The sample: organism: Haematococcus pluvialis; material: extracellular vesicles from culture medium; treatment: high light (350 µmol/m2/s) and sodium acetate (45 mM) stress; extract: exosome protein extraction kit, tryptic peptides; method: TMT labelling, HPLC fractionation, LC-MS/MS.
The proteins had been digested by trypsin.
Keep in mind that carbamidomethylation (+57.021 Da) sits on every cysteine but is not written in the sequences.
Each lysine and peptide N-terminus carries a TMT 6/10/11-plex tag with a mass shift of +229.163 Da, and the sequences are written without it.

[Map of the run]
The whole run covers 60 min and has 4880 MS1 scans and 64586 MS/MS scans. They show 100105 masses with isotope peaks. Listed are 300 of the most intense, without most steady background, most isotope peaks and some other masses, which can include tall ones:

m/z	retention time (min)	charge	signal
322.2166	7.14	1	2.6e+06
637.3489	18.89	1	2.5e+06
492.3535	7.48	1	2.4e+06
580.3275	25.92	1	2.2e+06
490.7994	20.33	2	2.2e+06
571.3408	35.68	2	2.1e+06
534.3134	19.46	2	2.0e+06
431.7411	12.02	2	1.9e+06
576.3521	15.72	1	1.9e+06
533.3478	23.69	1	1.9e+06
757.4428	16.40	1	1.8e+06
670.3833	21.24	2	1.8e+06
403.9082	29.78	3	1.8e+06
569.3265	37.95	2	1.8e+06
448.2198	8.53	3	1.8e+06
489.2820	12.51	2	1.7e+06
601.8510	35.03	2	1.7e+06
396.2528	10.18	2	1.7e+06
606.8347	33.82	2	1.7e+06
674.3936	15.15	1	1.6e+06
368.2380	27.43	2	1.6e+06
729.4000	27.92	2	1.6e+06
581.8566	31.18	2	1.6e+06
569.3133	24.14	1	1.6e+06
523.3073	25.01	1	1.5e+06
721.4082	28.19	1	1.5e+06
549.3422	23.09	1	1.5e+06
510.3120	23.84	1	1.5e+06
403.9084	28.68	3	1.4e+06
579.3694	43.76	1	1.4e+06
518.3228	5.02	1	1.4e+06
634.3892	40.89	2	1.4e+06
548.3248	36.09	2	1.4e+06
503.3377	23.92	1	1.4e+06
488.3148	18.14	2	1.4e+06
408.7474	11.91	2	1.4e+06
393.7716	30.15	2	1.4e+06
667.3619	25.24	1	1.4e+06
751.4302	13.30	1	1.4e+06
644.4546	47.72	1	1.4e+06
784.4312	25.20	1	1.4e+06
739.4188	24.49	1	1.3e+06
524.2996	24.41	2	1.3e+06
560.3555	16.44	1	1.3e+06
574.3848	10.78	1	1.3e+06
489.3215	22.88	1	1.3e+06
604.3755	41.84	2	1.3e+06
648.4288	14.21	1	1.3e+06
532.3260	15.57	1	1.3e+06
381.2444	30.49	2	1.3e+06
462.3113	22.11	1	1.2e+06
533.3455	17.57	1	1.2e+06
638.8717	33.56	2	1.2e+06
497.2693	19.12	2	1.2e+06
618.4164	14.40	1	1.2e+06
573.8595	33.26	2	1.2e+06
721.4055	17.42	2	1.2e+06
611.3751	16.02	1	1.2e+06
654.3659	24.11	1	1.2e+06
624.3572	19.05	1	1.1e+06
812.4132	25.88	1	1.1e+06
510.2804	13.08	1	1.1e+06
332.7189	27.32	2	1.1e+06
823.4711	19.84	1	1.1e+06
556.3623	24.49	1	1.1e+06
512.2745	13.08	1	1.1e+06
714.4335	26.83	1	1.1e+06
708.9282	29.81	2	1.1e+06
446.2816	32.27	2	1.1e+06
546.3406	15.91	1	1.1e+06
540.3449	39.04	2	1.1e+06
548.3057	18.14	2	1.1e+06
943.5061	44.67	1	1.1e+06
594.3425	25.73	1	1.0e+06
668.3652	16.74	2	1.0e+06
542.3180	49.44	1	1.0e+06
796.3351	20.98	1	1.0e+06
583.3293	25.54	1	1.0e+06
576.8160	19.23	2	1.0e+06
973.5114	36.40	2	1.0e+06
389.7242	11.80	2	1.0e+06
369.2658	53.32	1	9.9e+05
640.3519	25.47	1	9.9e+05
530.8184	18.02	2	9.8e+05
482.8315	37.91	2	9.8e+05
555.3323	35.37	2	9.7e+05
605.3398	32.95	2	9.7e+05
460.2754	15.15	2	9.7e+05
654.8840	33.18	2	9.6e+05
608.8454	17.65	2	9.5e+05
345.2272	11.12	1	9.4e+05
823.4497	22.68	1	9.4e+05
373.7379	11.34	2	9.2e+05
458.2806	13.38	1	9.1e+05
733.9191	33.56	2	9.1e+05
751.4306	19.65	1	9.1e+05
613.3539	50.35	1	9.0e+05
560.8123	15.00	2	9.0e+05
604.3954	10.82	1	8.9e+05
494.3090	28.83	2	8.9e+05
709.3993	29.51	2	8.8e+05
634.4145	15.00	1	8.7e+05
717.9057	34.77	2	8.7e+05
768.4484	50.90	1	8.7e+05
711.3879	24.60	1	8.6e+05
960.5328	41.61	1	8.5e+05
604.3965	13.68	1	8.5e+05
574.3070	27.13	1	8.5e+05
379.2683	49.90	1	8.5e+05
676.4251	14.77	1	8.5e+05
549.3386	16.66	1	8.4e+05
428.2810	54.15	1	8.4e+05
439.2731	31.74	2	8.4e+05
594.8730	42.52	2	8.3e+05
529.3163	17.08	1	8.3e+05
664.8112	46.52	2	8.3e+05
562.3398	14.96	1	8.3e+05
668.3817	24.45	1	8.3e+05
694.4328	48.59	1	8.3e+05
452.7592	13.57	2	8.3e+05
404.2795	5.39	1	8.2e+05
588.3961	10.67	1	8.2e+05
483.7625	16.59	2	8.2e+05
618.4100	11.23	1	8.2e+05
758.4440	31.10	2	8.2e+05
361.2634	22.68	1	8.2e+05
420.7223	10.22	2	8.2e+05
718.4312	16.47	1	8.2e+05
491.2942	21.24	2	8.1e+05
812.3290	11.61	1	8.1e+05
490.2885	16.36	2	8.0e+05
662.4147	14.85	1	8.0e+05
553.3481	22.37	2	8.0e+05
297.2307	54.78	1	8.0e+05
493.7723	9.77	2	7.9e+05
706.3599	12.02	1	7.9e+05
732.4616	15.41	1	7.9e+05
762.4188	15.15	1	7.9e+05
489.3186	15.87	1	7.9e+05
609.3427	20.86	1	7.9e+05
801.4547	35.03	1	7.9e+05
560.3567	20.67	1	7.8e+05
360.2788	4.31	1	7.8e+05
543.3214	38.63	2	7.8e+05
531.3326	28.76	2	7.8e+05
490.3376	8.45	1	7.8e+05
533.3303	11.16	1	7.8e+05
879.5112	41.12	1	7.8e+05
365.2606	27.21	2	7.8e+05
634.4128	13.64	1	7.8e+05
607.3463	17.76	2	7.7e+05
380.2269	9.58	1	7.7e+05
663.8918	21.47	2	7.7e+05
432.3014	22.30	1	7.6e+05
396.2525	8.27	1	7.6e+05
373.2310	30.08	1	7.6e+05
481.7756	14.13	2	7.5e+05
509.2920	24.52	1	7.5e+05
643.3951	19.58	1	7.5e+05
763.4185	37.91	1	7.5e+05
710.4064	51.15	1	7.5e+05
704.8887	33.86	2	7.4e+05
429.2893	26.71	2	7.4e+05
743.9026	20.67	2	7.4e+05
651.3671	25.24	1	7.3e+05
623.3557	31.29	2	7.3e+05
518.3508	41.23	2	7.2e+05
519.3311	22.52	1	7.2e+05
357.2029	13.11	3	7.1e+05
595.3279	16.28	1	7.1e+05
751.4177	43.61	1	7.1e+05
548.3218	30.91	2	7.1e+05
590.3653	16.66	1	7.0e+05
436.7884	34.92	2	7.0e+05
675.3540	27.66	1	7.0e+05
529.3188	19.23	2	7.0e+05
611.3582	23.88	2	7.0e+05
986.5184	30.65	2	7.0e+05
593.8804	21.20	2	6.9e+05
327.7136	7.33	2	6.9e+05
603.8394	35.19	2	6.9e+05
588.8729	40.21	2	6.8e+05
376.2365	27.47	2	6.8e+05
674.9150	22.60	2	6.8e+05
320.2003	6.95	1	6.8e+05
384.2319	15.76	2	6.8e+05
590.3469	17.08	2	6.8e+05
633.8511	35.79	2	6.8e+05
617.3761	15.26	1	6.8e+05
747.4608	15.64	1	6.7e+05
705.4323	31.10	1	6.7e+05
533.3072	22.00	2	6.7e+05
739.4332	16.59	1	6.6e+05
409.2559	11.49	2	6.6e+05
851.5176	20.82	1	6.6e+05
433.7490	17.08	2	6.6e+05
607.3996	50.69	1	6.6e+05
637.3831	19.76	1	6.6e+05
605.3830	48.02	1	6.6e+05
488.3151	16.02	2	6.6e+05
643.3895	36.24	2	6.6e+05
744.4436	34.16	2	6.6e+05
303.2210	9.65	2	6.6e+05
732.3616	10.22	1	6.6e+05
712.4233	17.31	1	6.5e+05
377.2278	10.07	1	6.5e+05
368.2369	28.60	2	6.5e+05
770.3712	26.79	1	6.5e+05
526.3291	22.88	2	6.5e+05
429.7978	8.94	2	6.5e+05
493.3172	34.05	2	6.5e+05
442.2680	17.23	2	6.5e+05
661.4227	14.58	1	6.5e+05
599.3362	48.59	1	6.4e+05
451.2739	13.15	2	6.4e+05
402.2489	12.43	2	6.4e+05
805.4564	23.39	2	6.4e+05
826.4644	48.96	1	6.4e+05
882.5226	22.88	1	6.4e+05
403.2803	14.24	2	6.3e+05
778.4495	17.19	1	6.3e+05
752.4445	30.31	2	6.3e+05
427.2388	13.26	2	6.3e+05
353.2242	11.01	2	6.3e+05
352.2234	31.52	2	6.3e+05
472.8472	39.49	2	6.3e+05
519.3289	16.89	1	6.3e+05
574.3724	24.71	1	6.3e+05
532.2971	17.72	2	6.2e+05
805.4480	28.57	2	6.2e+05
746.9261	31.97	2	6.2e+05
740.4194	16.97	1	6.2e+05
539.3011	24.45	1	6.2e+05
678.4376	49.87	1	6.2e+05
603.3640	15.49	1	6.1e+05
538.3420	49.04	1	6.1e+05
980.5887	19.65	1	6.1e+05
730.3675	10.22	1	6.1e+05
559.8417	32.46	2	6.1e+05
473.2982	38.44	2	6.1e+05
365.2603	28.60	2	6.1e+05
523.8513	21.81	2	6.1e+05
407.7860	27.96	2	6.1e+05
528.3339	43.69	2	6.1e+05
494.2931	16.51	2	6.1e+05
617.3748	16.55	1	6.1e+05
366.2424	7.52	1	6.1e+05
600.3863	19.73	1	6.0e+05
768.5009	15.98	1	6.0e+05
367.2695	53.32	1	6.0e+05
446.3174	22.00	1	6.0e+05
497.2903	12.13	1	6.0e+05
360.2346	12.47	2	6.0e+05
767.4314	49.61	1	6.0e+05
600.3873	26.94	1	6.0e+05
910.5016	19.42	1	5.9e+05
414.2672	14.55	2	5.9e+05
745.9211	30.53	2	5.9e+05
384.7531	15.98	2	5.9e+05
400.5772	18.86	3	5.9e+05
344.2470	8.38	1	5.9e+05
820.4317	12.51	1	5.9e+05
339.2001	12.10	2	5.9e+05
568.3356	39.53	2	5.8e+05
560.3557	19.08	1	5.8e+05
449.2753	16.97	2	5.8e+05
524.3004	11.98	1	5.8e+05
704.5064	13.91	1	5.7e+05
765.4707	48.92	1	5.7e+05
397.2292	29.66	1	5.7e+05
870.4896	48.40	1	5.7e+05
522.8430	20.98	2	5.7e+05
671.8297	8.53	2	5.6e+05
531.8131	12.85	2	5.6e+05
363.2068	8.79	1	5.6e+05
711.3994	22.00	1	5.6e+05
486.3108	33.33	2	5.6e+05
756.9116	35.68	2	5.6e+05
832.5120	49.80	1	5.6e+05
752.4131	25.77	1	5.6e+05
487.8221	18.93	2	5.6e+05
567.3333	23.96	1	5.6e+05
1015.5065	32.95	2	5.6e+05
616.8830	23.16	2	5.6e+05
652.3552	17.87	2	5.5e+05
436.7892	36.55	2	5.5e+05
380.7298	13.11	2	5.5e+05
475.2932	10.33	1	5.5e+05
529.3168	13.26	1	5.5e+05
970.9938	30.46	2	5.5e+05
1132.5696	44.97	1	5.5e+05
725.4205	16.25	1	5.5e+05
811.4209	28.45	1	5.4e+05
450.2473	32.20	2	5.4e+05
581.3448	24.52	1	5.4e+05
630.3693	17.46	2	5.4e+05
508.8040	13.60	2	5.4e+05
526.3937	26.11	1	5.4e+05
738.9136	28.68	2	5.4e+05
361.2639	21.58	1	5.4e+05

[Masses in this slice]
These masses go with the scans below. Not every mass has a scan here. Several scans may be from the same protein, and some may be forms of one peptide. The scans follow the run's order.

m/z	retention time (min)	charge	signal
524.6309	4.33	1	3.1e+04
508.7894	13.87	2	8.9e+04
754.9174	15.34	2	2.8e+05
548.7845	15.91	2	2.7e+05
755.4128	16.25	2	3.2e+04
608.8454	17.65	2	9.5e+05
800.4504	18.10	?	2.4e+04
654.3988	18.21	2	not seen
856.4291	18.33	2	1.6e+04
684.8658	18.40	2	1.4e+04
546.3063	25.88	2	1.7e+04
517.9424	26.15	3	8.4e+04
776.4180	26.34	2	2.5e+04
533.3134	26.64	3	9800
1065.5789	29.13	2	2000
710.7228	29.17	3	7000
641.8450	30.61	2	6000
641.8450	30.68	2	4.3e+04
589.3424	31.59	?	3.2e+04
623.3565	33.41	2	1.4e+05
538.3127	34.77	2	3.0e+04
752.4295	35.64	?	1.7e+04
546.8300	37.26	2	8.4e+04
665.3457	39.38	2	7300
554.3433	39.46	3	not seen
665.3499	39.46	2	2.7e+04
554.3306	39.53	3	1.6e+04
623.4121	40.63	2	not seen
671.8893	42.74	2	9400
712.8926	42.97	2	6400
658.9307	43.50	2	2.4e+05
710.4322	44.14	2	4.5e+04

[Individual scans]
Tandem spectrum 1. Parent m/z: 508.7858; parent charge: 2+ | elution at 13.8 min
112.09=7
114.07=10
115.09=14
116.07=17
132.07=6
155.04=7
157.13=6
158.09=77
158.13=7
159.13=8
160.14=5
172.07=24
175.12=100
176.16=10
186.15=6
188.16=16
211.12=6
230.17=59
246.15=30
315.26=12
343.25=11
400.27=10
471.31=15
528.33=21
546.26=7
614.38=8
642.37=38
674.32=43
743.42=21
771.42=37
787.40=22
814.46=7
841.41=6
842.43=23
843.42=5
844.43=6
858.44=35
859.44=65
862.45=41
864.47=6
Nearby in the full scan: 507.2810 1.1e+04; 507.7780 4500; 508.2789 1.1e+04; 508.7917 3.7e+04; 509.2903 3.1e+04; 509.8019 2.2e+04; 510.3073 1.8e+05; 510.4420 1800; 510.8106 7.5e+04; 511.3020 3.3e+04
Peak labels: 175.12 = y(1), 246.15 = y(2), 546.26 = y(5), 674.32 = y(7), 343.25 = b(1), 400.27 = b(2), 471.31 = b(3), 528.33 = b(4), 642.37 = b(5), 771.42 = b(6), 158.09 = y(1)-NH3, 315.26 = a(1), 614.38 = a(5), 743.42 = a(6), 172.07 = int GN, 112.09 = imm R-NH3, 230.17 = intact tag
Putative peptide: IGAGNEAR - secure, 99%

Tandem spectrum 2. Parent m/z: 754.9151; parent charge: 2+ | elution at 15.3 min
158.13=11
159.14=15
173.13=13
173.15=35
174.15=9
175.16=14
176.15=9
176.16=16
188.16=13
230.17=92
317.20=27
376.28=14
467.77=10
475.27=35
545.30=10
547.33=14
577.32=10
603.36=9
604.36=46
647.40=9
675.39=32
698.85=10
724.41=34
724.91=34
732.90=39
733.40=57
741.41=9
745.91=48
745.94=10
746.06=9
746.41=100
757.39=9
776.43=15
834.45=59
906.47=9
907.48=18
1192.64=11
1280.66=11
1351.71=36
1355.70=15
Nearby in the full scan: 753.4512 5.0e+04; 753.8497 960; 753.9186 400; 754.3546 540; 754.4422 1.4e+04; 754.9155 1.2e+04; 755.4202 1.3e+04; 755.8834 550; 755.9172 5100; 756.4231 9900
Peak labels: 376.28 = y(1), 547.33 = y(3), 604.36 = y(4), 733.40 = y(5), 834.45 = y(6), 1192.64 = y(10), 317.20 = b(1), 475.27 = b(3), 675.39 = b(5), 776.43 = b(6), 745.91 = prec-H2O²⁺, 746.41 = prec-NH3²⁺, 230.17 = intact tag
Putative peptide: SGTTVTEGNGK - secure, 99%

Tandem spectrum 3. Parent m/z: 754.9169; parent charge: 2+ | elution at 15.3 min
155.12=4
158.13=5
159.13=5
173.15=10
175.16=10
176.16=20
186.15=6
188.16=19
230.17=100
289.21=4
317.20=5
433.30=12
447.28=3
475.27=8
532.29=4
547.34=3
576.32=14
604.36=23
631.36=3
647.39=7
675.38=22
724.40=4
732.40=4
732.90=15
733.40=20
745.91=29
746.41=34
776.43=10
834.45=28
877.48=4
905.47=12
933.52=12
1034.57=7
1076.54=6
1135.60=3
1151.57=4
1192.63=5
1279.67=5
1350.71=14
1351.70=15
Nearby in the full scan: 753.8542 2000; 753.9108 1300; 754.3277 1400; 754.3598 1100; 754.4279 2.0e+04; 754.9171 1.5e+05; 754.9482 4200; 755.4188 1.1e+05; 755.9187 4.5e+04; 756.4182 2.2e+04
Same precursor as scan 2 and at about the same time. Shared peaks include scan 2's b(3), b(5), b(6), y(3), y(4), y(5), y(6) and y(10).
Peak labels: 433.30 = y(2), 547.34 = y(3), 604.36 = y(4), 733.40 = y(5), 834.45 = y(6), 933.52 = y(7), 1034.57 = y(8), 1135.60 = y(9), 1192.63 = y(10), 317.20 = b(1), 475.27 = b(3), 576.32 = b(4), 675.38 = b(5), 776.43 = b(6), 905.47 = b(7), 1076.54 = b(9), 289.21 = a(1), 447.28 = a(3), 647.39 = a(5), 877.48 = a(7), 745.91 = prec-H2O²⁺, 746.41 = prec-NH3²⁺, 230.17 = intact tag
Putative peptide: SGTTVTEGNGK - secure, 99%

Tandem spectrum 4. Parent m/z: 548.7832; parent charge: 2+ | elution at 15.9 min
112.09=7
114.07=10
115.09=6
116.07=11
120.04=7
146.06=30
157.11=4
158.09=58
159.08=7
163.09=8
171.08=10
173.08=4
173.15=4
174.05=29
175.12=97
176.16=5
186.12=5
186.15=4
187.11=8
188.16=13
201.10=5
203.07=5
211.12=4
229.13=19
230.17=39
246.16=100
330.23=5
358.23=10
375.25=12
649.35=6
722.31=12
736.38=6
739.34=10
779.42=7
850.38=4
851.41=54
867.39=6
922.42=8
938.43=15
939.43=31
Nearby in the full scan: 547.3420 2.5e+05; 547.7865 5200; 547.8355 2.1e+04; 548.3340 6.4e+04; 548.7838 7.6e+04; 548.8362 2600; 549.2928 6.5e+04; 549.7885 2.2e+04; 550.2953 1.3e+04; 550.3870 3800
Peak labels: no assignments
Putative peptide: no peptide assigned

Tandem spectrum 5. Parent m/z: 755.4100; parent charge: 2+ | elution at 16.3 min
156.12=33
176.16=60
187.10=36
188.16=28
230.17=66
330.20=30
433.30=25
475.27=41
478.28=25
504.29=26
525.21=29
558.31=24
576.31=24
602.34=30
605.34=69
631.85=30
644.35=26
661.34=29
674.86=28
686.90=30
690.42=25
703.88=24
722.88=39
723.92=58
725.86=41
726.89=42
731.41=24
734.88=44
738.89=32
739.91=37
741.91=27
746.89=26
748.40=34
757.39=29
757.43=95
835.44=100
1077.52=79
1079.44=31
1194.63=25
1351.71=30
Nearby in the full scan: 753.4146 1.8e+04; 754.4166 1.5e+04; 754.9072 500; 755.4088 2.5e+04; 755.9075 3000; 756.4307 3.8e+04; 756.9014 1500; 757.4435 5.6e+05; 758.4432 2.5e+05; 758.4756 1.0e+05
Compared with scan 3, the neutral mass is about 0.99 Da heavier. Shared peaks include scan 3's b(3), b(4) and y(2). Shifted by that mass: scan 3's b(9) to 1077.52, y(4) to 605.34, y(6) to 835.44.
Peak labels: 433.30 = y(2), 605.34 = y(4), 835.44 = y(6), 475.27 = b(3), 576.31 = b(4), 1077.52 = b(9), 558.31 = b(4)-H2O, 746.89 = prec-NH3²⁺, 230.17 = intact tag
Putative peptide: SGTTVTEGN(+0.98)GK - secure, 98%

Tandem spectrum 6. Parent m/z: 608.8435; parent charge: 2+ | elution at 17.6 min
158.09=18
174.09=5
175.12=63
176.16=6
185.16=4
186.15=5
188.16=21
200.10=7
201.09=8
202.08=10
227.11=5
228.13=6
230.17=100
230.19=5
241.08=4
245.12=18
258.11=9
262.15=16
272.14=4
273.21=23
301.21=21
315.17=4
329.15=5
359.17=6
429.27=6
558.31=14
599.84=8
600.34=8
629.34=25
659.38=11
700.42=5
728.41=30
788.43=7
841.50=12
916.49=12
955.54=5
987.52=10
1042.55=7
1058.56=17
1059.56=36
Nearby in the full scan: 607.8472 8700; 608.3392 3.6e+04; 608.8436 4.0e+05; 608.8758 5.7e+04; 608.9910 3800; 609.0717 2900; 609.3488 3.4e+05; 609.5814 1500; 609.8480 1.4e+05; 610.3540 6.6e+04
Peak labels: 175.12 = y(1), 262.15 = y(2), 659.38 = y(6), 788.43 = y(7), 916.49 = y(8), 301.21 = b(1), 429.27 = b(2), 558.31 = b(3), 629.34 = b(4), 728.41 = b(5), 841.50 = b(6), 955.54 = b(7), 158.09 = y(1)-NH3, 245.12 = y(2)-NH3, 359.17 = y(3)-NH3, 273.21 = a(1), 700.42 = a(5), 599.84 = prec-H2O²⁺, 600.34 = prec-NH3²⁺, 174.09 = int NS-CO, 201.09 = int EA, 202.08 = int NS, 228.13 = int IN, 258.11 = int QE, 329.15 = int QEA, 230.17 = intact tag
Putative peptide: AQEAVINSR - secure, 99%

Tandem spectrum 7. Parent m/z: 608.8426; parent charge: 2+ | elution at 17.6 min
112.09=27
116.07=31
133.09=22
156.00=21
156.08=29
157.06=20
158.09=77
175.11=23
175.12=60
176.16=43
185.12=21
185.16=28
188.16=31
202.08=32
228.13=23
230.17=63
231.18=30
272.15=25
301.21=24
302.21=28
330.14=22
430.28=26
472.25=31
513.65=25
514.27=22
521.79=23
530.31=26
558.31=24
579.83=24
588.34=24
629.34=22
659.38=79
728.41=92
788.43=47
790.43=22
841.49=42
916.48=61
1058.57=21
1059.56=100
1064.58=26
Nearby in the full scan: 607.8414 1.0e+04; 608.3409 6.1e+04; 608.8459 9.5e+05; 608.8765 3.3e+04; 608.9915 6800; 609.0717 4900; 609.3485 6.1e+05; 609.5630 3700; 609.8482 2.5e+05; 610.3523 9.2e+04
Same precursor as scan 6 and at about the same time. The peaks in common include that scan's b(3), b(4), b(5), b(6), y(1), y(6), y(7) and y(8).
Peak labels: 175.12 = y(1), 588.34 = y(5), 659.38 = y(6), 788.43 = y(7), 916.48 = y(8), 301.21 = b(1), 558.31 = b(3), 629.34 = b(4), 728.41 = b(5), 841.49 = b(6), 158.09 = y(1)-NH3, 472.25 = y(4)-NH3, 530.31 = a(3), 202.08 = int NS, 228.13 = int IN, 112.09 = imm R-NH3, 230.17 = intact tag
Putative peptide: AQEAVINSR - secure, 99%

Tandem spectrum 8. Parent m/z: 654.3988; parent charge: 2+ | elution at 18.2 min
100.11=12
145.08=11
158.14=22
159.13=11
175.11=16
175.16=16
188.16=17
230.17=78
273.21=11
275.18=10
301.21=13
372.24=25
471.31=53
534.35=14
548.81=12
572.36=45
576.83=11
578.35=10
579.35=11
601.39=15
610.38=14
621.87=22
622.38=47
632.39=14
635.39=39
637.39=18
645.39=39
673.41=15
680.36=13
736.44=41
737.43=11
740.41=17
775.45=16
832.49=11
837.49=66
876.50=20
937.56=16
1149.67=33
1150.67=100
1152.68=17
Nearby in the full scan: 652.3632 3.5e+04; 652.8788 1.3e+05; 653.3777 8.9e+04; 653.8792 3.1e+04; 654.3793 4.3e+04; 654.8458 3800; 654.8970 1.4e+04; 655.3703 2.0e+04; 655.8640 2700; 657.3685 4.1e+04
Peak labels: 534.35 = y(3), 635.39 = y(4), 736.44 = y(5), 837.49 = y(6), 301.21 = b(1), 372.24 = b(2), 471.31 = b(3), 572.36 = b(4), 673.41 = b(5), 273.21 = a(1), 645.39 = prec-H2O²⁺, 230.17 = intact tag
Putative peptide: AAVTTTTGK - secure, 99%

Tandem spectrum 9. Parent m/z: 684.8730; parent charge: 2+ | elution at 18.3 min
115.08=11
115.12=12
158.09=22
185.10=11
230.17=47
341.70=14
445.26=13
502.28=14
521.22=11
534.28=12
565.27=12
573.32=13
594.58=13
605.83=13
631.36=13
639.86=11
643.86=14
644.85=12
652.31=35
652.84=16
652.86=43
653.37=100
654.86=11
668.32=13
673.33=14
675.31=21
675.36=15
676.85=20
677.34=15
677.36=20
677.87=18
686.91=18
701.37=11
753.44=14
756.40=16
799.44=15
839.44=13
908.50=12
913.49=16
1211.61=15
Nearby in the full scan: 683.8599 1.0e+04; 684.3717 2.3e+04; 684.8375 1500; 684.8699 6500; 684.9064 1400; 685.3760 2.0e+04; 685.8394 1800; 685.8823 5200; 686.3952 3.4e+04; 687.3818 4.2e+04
Peak labels: 445.26 = b(3), 502.28 = b(4), 573.32 = b(5), 701.37 = b(6), 158.09 = y(1)-NH3, 230.17 = intact tag
Putative peptide: AGSGAQLPPDAR - probable, 90%

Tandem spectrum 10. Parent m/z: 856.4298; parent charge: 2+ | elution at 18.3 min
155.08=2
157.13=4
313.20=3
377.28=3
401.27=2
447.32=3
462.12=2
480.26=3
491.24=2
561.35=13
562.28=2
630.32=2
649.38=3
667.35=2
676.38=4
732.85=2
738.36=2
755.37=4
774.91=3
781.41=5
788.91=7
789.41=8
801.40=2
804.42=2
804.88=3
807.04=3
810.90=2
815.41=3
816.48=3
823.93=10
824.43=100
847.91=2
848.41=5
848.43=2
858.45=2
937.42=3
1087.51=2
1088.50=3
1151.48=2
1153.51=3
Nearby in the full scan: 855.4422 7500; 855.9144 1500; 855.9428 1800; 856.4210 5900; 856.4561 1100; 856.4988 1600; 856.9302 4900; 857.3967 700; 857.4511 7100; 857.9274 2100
Peak labels: 447.32 = y(2), 561.35 = y(3), 676.38 = y(4), 491.24 = b(2), 562.28 = b(3), 1151.48 = b(9), 824.43 = prec-CH4SO²⁺, 847.91 = prec-NH3²⁺
Putative peptide: M(+15.99)NAMGNATDNAK - probable, 90%

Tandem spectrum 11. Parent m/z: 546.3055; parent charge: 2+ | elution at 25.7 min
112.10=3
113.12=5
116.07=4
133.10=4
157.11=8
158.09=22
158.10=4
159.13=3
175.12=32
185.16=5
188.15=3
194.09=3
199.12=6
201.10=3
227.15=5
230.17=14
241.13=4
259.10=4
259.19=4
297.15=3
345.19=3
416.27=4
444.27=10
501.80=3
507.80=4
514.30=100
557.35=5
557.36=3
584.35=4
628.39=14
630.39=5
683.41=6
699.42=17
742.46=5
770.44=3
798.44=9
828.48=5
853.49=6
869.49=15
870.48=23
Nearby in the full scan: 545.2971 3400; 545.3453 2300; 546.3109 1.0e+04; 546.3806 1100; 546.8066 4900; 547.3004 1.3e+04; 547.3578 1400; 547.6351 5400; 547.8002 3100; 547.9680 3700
Peak labels: 175.12 = y(1), 345.19 = b(1), 444.27 = b(2), 557.35 = b(3), 628.39 = b(4), 699.42 = b(5), 157.11 = y(1)-H2O, 158.09 = y(1)-NH3, 584.35 = y(6)-CH4SO, 853.49 = b(7)-CH4SO, 416.27 = a(2), 514.30 = prec-CH4SO²⁺, 230.17 = intact tag
Putative peptide: DVLAAAM(+15.99)R - secure, 99%

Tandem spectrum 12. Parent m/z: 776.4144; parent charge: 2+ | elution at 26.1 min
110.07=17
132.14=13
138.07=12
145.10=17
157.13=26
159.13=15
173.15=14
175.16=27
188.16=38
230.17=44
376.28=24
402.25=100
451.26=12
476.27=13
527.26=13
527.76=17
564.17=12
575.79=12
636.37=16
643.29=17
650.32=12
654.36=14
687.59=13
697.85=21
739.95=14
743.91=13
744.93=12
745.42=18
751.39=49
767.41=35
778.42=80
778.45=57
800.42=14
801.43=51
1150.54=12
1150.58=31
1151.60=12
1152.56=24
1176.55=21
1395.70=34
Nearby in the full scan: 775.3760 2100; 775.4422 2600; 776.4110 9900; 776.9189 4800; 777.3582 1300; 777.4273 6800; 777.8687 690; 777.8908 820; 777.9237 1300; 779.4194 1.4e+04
Peak labels: 376.28 = y(1), 654.36 = y(3), 801.43 = y(4), 527.26 = y(6)²⁺, 1150.58 = y(7), 575.79 = y(7)²⁺, 402.25 = b(2), 636.37 = b(4), 751.39 = b(5), 1176.55 = b(8), 767.41 = prec-H2O²⁺, 110.07 = imm H, 230.17 = intact tag
Putative peptide: TAPHDFYDK - secure, 99%

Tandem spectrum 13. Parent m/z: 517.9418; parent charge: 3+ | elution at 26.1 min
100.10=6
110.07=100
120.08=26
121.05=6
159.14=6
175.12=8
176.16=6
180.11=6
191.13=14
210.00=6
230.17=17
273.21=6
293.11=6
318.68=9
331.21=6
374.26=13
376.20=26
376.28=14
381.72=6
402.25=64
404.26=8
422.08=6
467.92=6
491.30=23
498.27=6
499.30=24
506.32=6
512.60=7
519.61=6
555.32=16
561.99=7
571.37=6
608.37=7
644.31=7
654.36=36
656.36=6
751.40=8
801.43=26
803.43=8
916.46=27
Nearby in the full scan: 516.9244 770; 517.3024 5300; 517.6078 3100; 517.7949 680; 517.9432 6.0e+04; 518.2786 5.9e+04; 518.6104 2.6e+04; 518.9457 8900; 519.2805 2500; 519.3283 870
Same neutral mass as scan 12, at another charge and at about the same time. The peaks in common include that scan's b(2), b(5), y(1), y(3) and y(4).
Peak labels: 376.28 = y(1), 491.30 = y(2), 654.36 = y(3), 801.43 = y(4), 916.46 = y(5), 331.21 = b(1), 402.25 = b(2), 499.30 = b(3), 751.40 = b(5), 376.20 = b(5)²⁺, 318.68 = y(3)-H2O²⁺, 374.26 = a(2), 110.07 = imm H, 120.08 = imm F, 230.17 = intact tag
Putative peptide: TAPHDFYDK - secure, 99%

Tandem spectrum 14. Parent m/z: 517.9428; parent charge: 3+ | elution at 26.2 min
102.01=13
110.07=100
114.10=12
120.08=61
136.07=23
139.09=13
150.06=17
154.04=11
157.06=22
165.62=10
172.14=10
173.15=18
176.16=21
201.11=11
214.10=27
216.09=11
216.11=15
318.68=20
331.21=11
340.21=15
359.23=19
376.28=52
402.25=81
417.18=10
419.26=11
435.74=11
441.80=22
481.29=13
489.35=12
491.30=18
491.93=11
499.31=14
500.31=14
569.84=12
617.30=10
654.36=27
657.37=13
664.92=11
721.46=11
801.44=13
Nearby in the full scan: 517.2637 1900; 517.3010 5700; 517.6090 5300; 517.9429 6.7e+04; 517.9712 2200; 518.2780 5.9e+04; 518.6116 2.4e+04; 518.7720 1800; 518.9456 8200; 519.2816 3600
The same precursor as scan 13 and at about the same time. Shared peaks include scan 13's b(1), b(2), b(3), y(1), y(2), y(3) and y(4).
Peak labels: 376.28 = y(1), 491.30 = y(2), 654.36 = y(3), 801.44 = y(4), 331.21 = b(1), 402.25 = b(2), 499.31 = b(3), 318.68 = b(4)²⁺, 481.29 = b(3)-H2O, 110.07 = imm H, 120.08 = imm F, 136.07 = imm Y
Putative peptide: TAPHDFYDK - secure, 99%

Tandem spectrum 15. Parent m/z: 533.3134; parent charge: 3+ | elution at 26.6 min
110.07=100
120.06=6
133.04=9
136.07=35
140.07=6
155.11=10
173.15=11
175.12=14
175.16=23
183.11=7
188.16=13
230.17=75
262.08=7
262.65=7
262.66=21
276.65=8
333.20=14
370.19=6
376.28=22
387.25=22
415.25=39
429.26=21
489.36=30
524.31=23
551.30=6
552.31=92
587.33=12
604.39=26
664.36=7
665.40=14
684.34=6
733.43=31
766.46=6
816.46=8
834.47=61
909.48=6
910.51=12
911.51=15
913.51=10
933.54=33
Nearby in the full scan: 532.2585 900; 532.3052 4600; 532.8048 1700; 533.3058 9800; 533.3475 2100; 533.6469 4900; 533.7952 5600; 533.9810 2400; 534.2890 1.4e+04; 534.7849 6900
Peak labels: 376.28 = y(1), 489.36 = y(2), 604.39 = y(3), 733.43 = y(4), 834.47 = y(5), 933.54 = y(6), 415.25 = b(2), 552.31 = b(3), 276.65 = b(3)²⁺, 665.40 = b(4), 333.20 = b(4)²⁺, 816.46 = y(5)-H2O, 387.25 = a(2), 524.31 = a(3), 110.07 = imm H, 230.17 = intact tag
Putative peptide: GQHLVTEDLK - secure, 99%

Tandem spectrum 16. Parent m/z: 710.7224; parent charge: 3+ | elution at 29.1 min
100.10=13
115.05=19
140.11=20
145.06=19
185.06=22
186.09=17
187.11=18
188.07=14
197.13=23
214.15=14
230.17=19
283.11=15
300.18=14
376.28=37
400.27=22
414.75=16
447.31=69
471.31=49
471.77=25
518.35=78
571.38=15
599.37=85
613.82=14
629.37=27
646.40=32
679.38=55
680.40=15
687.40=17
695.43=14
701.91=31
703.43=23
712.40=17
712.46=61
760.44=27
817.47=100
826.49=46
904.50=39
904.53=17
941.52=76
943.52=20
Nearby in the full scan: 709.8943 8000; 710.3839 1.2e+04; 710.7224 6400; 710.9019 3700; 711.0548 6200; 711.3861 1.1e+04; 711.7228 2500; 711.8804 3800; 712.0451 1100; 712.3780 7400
Peak labels: 376.28 = y(1), 447.31 = y(2), 518.35 = y(3), 646.40 = y(4), 703.43 = y(5), 760.44 = y(6), 817.47 = y(7), 904.50 = y(8), 400.27 = b(2), 471.31 = b(3), 599.37 = b(4), 712.46 = b(5), 826.49 = b(6), 941.52 = b(7), 629.37 = y(4)-NH3, 695.43 = b(5)-NH3, 571.38 = a(4), 115.05 = int GG, 145.06 = int SG, 186.09 = int GQ, 230.17 = intact tag
Putative peptide: AVAQLNDVDASGGGQAAK - secure, 99%

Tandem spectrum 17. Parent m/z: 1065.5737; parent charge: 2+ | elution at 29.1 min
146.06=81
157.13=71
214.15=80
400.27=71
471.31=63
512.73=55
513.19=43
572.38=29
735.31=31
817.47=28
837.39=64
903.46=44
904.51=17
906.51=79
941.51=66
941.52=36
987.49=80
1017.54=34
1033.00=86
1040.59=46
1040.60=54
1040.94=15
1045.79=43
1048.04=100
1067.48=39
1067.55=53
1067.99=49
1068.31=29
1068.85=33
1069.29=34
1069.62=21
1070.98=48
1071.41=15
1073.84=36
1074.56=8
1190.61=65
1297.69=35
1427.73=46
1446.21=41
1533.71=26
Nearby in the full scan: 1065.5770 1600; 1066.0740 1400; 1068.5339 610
The same neutral mass as scan 16, in a different charge state and at about the same time. Recurring here: that scan's b(2), b(3), b(7), y(7) and y(8).
Peak labels: 817.47 = y(7), 904.51 = y(8), 400.27 = b(2), 471.31 = b(3), 941.52 = b(7), 1040.59 = b(8), 1427.73 = b(13)
Putative peptide: AVAQLNDVDASGGGQAAK - probable, 90%

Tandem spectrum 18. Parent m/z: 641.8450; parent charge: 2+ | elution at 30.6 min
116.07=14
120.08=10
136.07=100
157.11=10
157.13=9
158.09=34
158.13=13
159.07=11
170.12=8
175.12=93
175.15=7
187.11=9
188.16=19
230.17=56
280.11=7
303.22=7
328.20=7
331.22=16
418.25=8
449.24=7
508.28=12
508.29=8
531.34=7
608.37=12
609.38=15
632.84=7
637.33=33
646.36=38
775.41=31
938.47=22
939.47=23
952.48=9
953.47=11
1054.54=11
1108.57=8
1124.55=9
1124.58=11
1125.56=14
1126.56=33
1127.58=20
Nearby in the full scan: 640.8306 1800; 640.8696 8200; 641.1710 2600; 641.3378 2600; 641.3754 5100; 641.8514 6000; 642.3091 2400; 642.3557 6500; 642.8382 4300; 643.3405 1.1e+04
Peak labels: 175.12 = y(1), 508.29 = y(4), 637.33 = y(5), 952.48 = y(8), 331.22 = b(1), 418.25 = b(2), 531.34 = b(3), 646.36 = b(4), 775.41 = b(5), 938.47 = b(6), 1108.57 = b(8), 158.09 = y(1)-NH3, 328.20 = y(3)-NH3, 303.22 = a(1), 632.84 = prec-H2O²⁺, 136.07 = imm Y, 230.17 = intact tag, 939.47 = b(6) isotope, 953.47 = y(8) isotope
Putative peptide: TSLDEYVAR - secure, 99%

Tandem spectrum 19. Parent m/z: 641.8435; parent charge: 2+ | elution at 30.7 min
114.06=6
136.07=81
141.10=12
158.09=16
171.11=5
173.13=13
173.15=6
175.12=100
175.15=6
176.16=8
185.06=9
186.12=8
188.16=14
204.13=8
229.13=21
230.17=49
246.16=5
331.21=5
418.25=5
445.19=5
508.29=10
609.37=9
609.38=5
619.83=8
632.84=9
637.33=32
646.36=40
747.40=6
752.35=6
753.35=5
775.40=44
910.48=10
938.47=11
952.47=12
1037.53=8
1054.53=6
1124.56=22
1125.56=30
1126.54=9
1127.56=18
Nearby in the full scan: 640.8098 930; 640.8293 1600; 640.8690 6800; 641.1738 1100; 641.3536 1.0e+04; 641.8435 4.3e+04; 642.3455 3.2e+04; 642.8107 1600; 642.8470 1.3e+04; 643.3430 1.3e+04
Same precursor as scan 18 and at about the same time. The peaks in common include scan 18's b(2), b(4), b(5), b(6), y(1), y(4), y(5) and y(8).
Peak labels: 175.12 = y(1), 246.16 = y(2), 508.29 = y(4), 637.33 = y(5), 752.35 = y(6), 952.47 = y(8), 331.21 = b(1), 418.25 = b(2), 646.36 = b(4), 775.40 = b(5), 938.47 = b(6), 1037.53 = b(7), 158.09 = y(1)-NH3, 229.13 = y(2)-NH3, 747.40 = a(5), 632.84 = prec-H2O²⁺, 171.11 = int VA, 445.19 = int SLDE, 136.07 = imm Y, 230.17 = intact tag
Putative peptide: TSLDEYVAR - secure, 99%

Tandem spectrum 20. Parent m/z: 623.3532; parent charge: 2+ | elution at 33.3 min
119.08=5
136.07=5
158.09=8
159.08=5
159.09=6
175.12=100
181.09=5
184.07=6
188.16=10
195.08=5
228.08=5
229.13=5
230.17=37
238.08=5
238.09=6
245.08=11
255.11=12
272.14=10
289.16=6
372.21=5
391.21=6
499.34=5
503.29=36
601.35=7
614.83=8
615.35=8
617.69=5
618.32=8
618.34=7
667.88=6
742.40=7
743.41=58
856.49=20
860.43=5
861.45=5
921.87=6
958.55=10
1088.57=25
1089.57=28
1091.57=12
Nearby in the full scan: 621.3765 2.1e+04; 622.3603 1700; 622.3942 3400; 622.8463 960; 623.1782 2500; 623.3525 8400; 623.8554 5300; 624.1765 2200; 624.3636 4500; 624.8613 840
Peak labels: 175.12 = y(1), 289.16 = y(2), 503.29 = y(4), 618.32 = y(5), 860.43 = y(7), 499.34 = b(3), 743.41 = b(5), 856.49 = b(6), 158.09 = y(1)-NH3, 272.14 = y(2)-NH3, 614.83 = prec-NH3²⁺, 245.08 = int ED, 230.17 = intact tag
Putative peptide: GVIEDITNR - secure, 99%

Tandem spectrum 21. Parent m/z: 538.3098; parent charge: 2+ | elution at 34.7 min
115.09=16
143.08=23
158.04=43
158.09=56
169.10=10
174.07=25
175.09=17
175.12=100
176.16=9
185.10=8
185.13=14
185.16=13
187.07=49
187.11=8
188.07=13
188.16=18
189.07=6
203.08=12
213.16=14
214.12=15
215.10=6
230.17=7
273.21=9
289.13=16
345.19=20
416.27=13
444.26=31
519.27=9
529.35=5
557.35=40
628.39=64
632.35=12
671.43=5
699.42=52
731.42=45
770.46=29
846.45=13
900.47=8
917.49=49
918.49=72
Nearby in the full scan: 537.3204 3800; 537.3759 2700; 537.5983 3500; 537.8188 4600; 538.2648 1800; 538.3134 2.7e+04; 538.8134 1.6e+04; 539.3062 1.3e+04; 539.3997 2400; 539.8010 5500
Relative to scan 11, this peptide measures about 15.99 Da lighter. Recurring here: that scan's b(1), b(2), b(3), b(4), b(5) and y(1).
Peak labels: 175.12 = y(1), 519.27 = y(5), 632.35 = y(6), 731.42 = y(7), 345.19 = b(1), 444.26 = b(2), 557.35 = b(3), 628.39 = b(4), 699.42 = b(5), 770.46 = b(6), 158.09 = y(1)-NH3, 289.13 = y(2)-NH3, 416.27 = a(2), 529.35 = a(3), 671.43 = a(5), 115.09 = int AA-CO, 143.08 = int AA, 175.09 = int AM-CO, 185.13 = int LA, 185.16 = int VL-CO, 203.08 = int AM, 213.16 = int VL, 214.12 = int AAA, 230.17 = intact tag
Putative peptide: DVLAAAMR - secure, 99%

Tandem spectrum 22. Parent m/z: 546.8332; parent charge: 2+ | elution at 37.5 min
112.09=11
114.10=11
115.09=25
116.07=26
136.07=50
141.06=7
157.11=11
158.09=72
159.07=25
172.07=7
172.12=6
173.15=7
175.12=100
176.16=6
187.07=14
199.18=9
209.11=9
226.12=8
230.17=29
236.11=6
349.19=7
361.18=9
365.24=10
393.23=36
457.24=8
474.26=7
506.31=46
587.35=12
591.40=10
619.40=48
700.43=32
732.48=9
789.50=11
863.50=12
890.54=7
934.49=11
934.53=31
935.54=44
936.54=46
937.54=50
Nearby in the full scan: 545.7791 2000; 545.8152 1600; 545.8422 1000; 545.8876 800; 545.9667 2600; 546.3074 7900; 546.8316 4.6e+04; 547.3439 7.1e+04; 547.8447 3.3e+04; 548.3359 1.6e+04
Peak labels: 175.12 = y(1), 361.18 = y(3), 474.26 = y(4), 587.35 = y(5), 700.43 = y(6), 393.23 = b(1), 506.31 = b(2), 619.40 = b(3), 732.48 = b(4), 789.50 = b(5), 157.11 = y(1)-H2O, 158.09 = y(1)-NH3, 457.24 = y(4)-NH3, 365.24 = a(1), 591.40 = a(3), 159.07 = int GE-CO, 187.07 = int GE, 112.09 = imm R-NH3, 136.07 = imm Y, 230.17 = intact tag
Putative peptide: YIIIGER - secure, 99%

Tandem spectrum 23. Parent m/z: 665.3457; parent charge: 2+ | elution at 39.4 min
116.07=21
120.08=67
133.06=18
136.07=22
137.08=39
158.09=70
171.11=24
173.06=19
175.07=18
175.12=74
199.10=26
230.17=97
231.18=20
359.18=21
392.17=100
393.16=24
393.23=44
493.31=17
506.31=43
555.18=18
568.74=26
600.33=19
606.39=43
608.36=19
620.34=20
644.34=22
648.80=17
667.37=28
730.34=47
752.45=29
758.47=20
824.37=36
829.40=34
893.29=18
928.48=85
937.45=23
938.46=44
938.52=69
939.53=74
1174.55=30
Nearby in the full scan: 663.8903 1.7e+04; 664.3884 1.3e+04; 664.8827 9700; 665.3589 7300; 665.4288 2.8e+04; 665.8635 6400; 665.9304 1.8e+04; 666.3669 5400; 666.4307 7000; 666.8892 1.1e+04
Peak labels: 175.12 = y(1), 392.17 = y(3), 824.37 = y(7), 937.45 = y(8), 393.23 = b(1), 506.31 = b(2), 752.45 = b(4), 938.52 = b(6), 158.09 = y(1)-NH3, 120.08 = imm F, 136.07 = imm Y, 230.17 = intact tag
Putative peptide: YIVFADGCR - secure, 99%

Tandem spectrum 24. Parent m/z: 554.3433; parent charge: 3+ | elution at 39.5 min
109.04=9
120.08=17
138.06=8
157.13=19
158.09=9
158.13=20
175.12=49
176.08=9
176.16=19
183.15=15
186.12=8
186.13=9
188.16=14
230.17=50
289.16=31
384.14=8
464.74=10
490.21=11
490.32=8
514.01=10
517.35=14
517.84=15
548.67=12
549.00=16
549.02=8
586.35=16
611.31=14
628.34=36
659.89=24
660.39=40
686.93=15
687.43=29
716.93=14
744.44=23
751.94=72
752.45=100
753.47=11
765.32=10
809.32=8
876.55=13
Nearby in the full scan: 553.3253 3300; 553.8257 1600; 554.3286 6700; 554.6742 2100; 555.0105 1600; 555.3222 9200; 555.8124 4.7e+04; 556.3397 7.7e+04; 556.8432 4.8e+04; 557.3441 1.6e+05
Peak labels: 175.12 = y(1), 289.16 = y(2), 628.34 = y(5), 586.35 = y(8)²⁺, 659.89 = y(9)²⁺, 490.32 = b(2), 517.35 = b(5)²⁺, 686.93 = b(8)²⁺, 158.09 = y(1)-NH3, 611.31 = y(5)-NH3, 548.67 = prec-NH3³⁺, 120.08 = imm F, 230.17 = intact tag, 517.84 = b(5)²⁺ isotope, 549.00 = prec-NH3³⁺ isotope
Putative peptide: IFSVKPLENR - secure, 98%

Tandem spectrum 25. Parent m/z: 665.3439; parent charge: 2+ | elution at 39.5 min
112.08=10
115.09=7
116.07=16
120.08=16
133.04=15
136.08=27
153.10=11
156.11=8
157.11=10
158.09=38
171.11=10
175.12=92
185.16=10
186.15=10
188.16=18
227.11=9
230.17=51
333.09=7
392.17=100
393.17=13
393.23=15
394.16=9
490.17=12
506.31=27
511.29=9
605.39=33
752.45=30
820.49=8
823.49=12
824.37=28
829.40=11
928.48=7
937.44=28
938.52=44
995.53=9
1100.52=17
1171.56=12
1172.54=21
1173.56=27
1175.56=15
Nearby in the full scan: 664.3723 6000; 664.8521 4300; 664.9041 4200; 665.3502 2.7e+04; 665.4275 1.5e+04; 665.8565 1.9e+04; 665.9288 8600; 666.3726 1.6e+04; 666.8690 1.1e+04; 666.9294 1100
The same precursor as scan 23 and at about the same time. Shared peaks include scan 23's b(1), b(2), b(4), b(6), y(1), y(3), y(7) and y(8).
Peak labels: 175.12 = y(1), 392.17 = y(3), 824.37 = y(7), 937.44 = y(8), 393.23 = b(1), 506.31 = b(2), 605.39 = b(3), 752.45 = b(4), 823.49 = b(5), 938.52 = b(6), 995.53 = b(7), 157.11 = y(1)-H2O, 158.09 = y(1)-NH3, 490.17 = y(4)-NH3, 333.09 = int DGC, 112.08 = imm R-NH3, 120.08 = imm F, 133.04 = imm C(cam), 136.08 = imm Y, 230.17 = intact tag
Putative peptide: YIVFADGCR - secure, 99%

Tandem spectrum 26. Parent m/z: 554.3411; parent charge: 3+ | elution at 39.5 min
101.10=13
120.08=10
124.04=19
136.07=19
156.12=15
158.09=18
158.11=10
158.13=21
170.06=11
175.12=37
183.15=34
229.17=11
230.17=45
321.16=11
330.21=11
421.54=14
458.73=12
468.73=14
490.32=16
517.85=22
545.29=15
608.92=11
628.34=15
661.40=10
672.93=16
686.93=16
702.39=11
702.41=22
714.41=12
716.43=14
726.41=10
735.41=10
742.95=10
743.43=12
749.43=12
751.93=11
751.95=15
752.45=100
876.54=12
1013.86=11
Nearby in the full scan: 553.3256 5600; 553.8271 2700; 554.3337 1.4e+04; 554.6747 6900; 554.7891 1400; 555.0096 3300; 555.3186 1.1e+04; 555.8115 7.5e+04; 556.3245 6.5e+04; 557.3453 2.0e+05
The same precursor as scan 24 and at about the same time. The peaks in common include scan 24's b(2), b(8)²⁺, y(1) and y(5).
Peak labels: 175.12 = y(1), 628.34 = y(5), 490.32 = b(2), 686.93 = b(8)²⁺, 158.09 = y(1)-NH3, 120.08 = imm F, 230.17 = intact tag
Putative peptide: IFSVKPLENR - uncertain, 60%

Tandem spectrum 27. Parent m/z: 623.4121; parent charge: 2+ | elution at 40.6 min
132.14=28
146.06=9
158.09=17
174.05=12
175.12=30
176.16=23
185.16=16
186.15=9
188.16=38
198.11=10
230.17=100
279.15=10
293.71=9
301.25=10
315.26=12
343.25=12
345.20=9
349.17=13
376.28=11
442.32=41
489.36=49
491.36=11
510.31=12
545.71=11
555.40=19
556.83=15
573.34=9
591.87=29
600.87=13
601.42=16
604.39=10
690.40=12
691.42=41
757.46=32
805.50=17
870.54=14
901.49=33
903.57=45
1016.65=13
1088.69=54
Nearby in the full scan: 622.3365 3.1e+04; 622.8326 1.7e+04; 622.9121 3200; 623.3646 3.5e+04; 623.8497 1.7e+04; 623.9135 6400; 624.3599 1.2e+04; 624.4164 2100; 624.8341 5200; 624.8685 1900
Peak labels: 376.28 = y(1), 489.36 = y(2), 604.39 = y(3), 691.42 = y(4), 903.57 = y(6), 343.25 = b(1), 442.32 = b(2), 555.40 = b(3), 757.46 = b(5), 870.54 = b(6), 315.26 = a(1), 230.17 = intact tag
Putative peptide: IVISDIK - secure, 99%

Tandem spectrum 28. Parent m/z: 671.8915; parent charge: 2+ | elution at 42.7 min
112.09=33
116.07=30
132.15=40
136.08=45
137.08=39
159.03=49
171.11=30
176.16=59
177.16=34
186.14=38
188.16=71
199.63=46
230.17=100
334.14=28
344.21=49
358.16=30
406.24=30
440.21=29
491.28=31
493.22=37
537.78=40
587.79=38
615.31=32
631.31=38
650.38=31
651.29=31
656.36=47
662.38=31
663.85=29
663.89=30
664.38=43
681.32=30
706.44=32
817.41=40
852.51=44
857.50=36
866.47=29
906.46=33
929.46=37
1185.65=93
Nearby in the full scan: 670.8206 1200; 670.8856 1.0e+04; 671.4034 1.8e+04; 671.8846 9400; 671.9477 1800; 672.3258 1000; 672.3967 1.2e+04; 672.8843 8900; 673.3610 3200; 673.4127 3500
Peak labels: no assignments
Putative peptide: none found

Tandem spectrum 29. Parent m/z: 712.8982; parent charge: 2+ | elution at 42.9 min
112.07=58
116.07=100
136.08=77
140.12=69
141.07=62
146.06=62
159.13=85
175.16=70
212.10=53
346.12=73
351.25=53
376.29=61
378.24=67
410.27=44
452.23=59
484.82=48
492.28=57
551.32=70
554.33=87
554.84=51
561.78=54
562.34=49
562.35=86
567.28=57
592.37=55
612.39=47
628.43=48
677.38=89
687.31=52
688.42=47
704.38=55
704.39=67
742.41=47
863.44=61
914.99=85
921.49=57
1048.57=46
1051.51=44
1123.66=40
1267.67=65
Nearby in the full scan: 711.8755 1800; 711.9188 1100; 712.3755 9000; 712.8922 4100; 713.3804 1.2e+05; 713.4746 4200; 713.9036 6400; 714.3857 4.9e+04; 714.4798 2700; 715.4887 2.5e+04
Peak labels: 562.35 = y(2), 1048.57 = y(7), 677.38 = b(4), 863.44 = b(6), 704.39 = prec-NH3²⁺
Putative peptide: FNSVADWK - outside chance, 35%

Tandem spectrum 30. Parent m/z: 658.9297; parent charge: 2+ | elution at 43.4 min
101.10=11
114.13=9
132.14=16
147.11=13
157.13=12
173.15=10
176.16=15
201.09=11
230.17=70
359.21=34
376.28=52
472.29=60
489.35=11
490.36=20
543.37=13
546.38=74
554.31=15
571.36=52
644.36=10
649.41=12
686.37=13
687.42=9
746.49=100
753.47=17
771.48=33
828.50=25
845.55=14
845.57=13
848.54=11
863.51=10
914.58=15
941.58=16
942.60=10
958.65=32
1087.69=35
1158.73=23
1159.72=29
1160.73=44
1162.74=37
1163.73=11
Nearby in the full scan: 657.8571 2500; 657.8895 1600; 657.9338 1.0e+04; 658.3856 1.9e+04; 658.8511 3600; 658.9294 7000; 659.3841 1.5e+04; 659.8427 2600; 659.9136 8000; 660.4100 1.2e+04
Peak labels: 376.28 = y(1), 489.35 = y(2), 546.38 = y(3), 746.49 = y(5), 845.57 = y(6), 958.65 = y(7), 359.21 = b(1), 472.29 = b(2), 571.36 = b(3), 771.48 = b(5), 828.50 = b(6), 941.58 = b(7), 753.47 = b(5)-H2O, 543.37 = a(3), 230.17 = intact tag
Putative peptide: ELVSLGIK - secure, 99%

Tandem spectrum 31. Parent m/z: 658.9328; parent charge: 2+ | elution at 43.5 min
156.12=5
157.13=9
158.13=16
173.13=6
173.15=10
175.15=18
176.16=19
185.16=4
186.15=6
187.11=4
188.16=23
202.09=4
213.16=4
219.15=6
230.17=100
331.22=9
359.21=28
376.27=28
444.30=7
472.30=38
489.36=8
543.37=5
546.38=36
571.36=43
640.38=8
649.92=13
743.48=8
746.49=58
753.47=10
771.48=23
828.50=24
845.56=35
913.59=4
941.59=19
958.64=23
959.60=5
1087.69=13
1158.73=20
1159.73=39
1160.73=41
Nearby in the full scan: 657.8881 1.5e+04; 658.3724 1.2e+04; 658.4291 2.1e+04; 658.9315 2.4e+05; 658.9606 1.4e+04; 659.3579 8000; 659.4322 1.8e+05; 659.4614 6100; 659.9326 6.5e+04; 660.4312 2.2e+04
The same precursor as scan 30 and at about the same time. Recurring here: scan 30's b(6), b(7), y(1), y(2), y(3), y(5), y(6) and y(7).
Peak labels: 376.27 = y(1), 489.36 = y(2), 546.38 = y(3), 746.49 = y(5), 845.56 = y(6), 958.64 = y(7), 359.21 = b(1), 472.30 = b(2), 571.36 = b(3), 771.48 = b(5), 828.50 = b(6), 941.59 = b(7), 640.38 = b(4)-H2O, 753.47 = b(5)-H2O, 331.22 = a(1), 444.30 = a(2), 543.37 = a(3), 743.48 = a(5), 913.59 = a(7), 649.92 = prec-H2O²⁺, 185.16 = int LV-CO, 187.11 = int VS, 213.16 = int LV, 230.17 = intact tag
Putative peptide: ELVSLGIK - secure, 99%

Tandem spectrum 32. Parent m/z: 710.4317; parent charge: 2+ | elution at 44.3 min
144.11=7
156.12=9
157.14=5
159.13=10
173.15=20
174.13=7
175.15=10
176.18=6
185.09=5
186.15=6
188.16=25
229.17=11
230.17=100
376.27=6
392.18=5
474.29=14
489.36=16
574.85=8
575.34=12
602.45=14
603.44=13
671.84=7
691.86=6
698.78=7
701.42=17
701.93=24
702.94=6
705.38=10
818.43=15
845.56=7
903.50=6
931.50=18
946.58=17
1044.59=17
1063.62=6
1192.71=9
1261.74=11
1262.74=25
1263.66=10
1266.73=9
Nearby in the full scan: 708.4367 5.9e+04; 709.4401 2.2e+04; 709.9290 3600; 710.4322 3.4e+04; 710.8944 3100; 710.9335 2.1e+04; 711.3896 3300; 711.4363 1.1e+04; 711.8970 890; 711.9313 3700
Peak labels: 376.27 = y(1), 489.36 = y(2), 602.45 = y(3), 946.58 = y(6), 474.29 = b(2), 575.34 = b(3), 818.43 = b(5), 931.50 = b(6), 1044.59 = b(7), 701.42 = prec-H2O²⁺, 701.93 = prec-NH3²⁺, 230.17 = intact tag
Putative peptide: PFTENLIK - secure, 98%

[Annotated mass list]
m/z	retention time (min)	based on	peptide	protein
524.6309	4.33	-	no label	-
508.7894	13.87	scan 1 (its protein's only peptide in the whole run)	IGAGNEAR	valine--tRNA ligase (A0A699YYI0) (rests on one peptide)
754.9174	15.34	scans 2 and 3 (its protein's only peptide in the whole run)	SGTTVTEGNGK	Calcium-transporting ATPase (A0A699ZEP5) (rests on one peptide)
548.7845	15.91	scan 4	no label	-
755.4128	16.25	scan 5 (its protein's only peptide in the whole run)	SGTTVTEGN(+0.98)GK	Calcium-transporting ATPase (A0A699ZEP5) (rests on one peptide)
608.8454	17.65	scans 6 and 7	AQEAVINSR	F-ATPase gamma subunit (A0A699YWJ4)
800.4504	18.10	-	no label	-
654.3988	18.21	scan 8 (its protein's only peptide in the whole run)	AAVTTTTGK	DNA binding helix-turn helix protein (A0A6A0AM93) (rests on one peptide)
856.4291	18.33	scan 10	M(+15.99)NAMGNATDNAK	F-ATPase gamma subunit (A0A699YWJ4)
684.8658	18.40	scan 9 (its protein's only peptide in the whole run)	AGSGAQLPPDAR	16S rRNA (Guanine(966)-N(2))-methyltransferase RsmD (A0A6A0A9A8) (rests on one peptide)
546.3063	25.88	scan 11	DVLAAAM(+15.99)R	Protein phosphatase (A0A699YX81)
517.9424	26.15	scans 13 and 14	TAPHDFYDK	HATPase_c domain-containing protein (A0A699ZFL3)
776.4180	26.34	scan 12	TAPHDFYDK	HATPase_c domain-containing protein (A0A699ZFL3)
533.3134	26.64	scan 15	GQHLVTEDLK	Protein phosphatase (A0A699YX81)
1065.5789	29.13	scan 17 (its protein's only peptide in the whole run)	AVAQLNDVDASGGGQAAK	Uncharacterized protein (A0A6A0ADA1) (rests on one peptide)
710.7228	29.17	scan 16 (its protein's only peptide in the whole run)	AVAQLNDVDASGGGQAAK	Uncharacterized protein (A0A6A0ADA1) (rests on one peptide)
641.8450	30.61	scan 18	TSLDEYVAR	HATPase_c domain-containing protein (A0A699ZFL3)
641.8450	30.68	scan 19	TSLDEYVAR	HATPase_c domain-containing protein (A0A699ZFL3)
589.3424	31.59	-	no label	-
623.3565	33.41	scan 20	GVIEDITNR	HATPase_c domain-containing protein (A0A699ZFL3)
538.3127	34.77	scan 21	DVLAAAMR	Protein phosphatase (A0A699YX81)
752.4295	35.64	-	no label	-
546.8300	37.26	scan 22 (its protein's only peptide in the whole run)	YIIIGER	ycf4 (rests on one peptide)
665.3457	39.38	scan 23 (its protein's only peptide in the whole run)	YIVFADGCR	Oxysterol-binding protein 9 (A0A6A0A7Z9) (rests on one peptide)
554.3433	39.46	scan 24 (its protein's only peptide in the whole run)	IFSVKPLENR	Dolichyl-diphosphooligosaccharide-protein glycosyltransferase (A0A6A0AB94) (rests on one peptide)
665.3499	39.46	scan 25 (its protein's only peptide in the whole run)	YIVFADGCR	Oxysterol-binding protein 9 (A0A6A0A7Z9) (rests on one peptide)
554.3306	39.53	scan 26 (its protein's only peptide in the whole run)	IFSVKPLENR (uncertain)	Dolichyl-diphosphooligosaccharide-protein glycosyltransferase (A0A6A0AB94), if the peptide is right (rests on one peptide)
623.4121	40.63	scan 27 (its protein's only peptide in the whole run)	IVISDIK	BTB domain-containing protein (A0A699Z680) (rests on one peptide)
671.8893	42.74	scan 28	no label	-
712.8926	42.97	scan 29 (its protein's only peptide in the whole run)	FNSVADWK (only a guess)	SPX domain-containing protein (A0A699ZN70), if the peptide is right (rests on one peptide)
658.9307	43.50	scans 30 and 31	ELVSLGIK	F-ATPase gamma subunit (A0A699YWJ4)
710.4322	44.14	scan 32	PFTENLIK	F-ATPase gamma subunit (A0A699YWJ4)

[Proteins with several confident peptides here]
- Scans 6, 7, 10, 30, 31 and 32: 4 peptides of F-ATPase gamma subunit (HaLaN_09492, A0A699YWJ4, Haematococcus lacustris). These scans cover residues 70-86, 142-149 and 315-326 of its 360 residues.
- Scans 11, 15 and 21: 2 peptides of Protein phosphatase (HaLaN_10214, A0A699YX81, Haematococcus lacustris). These scans cover residues 59-66 and 138-147 of its 261 residues.
- Scans 12, 13, 14, 18, 19 and 20: 3 peptides of HATPase_c domain-containing protein (HaLaN_18839, A0A699ZFL3, Haematococcus lacustris). These scans cover residues 271-279, 404-412 and 431-439 of its 723 residues.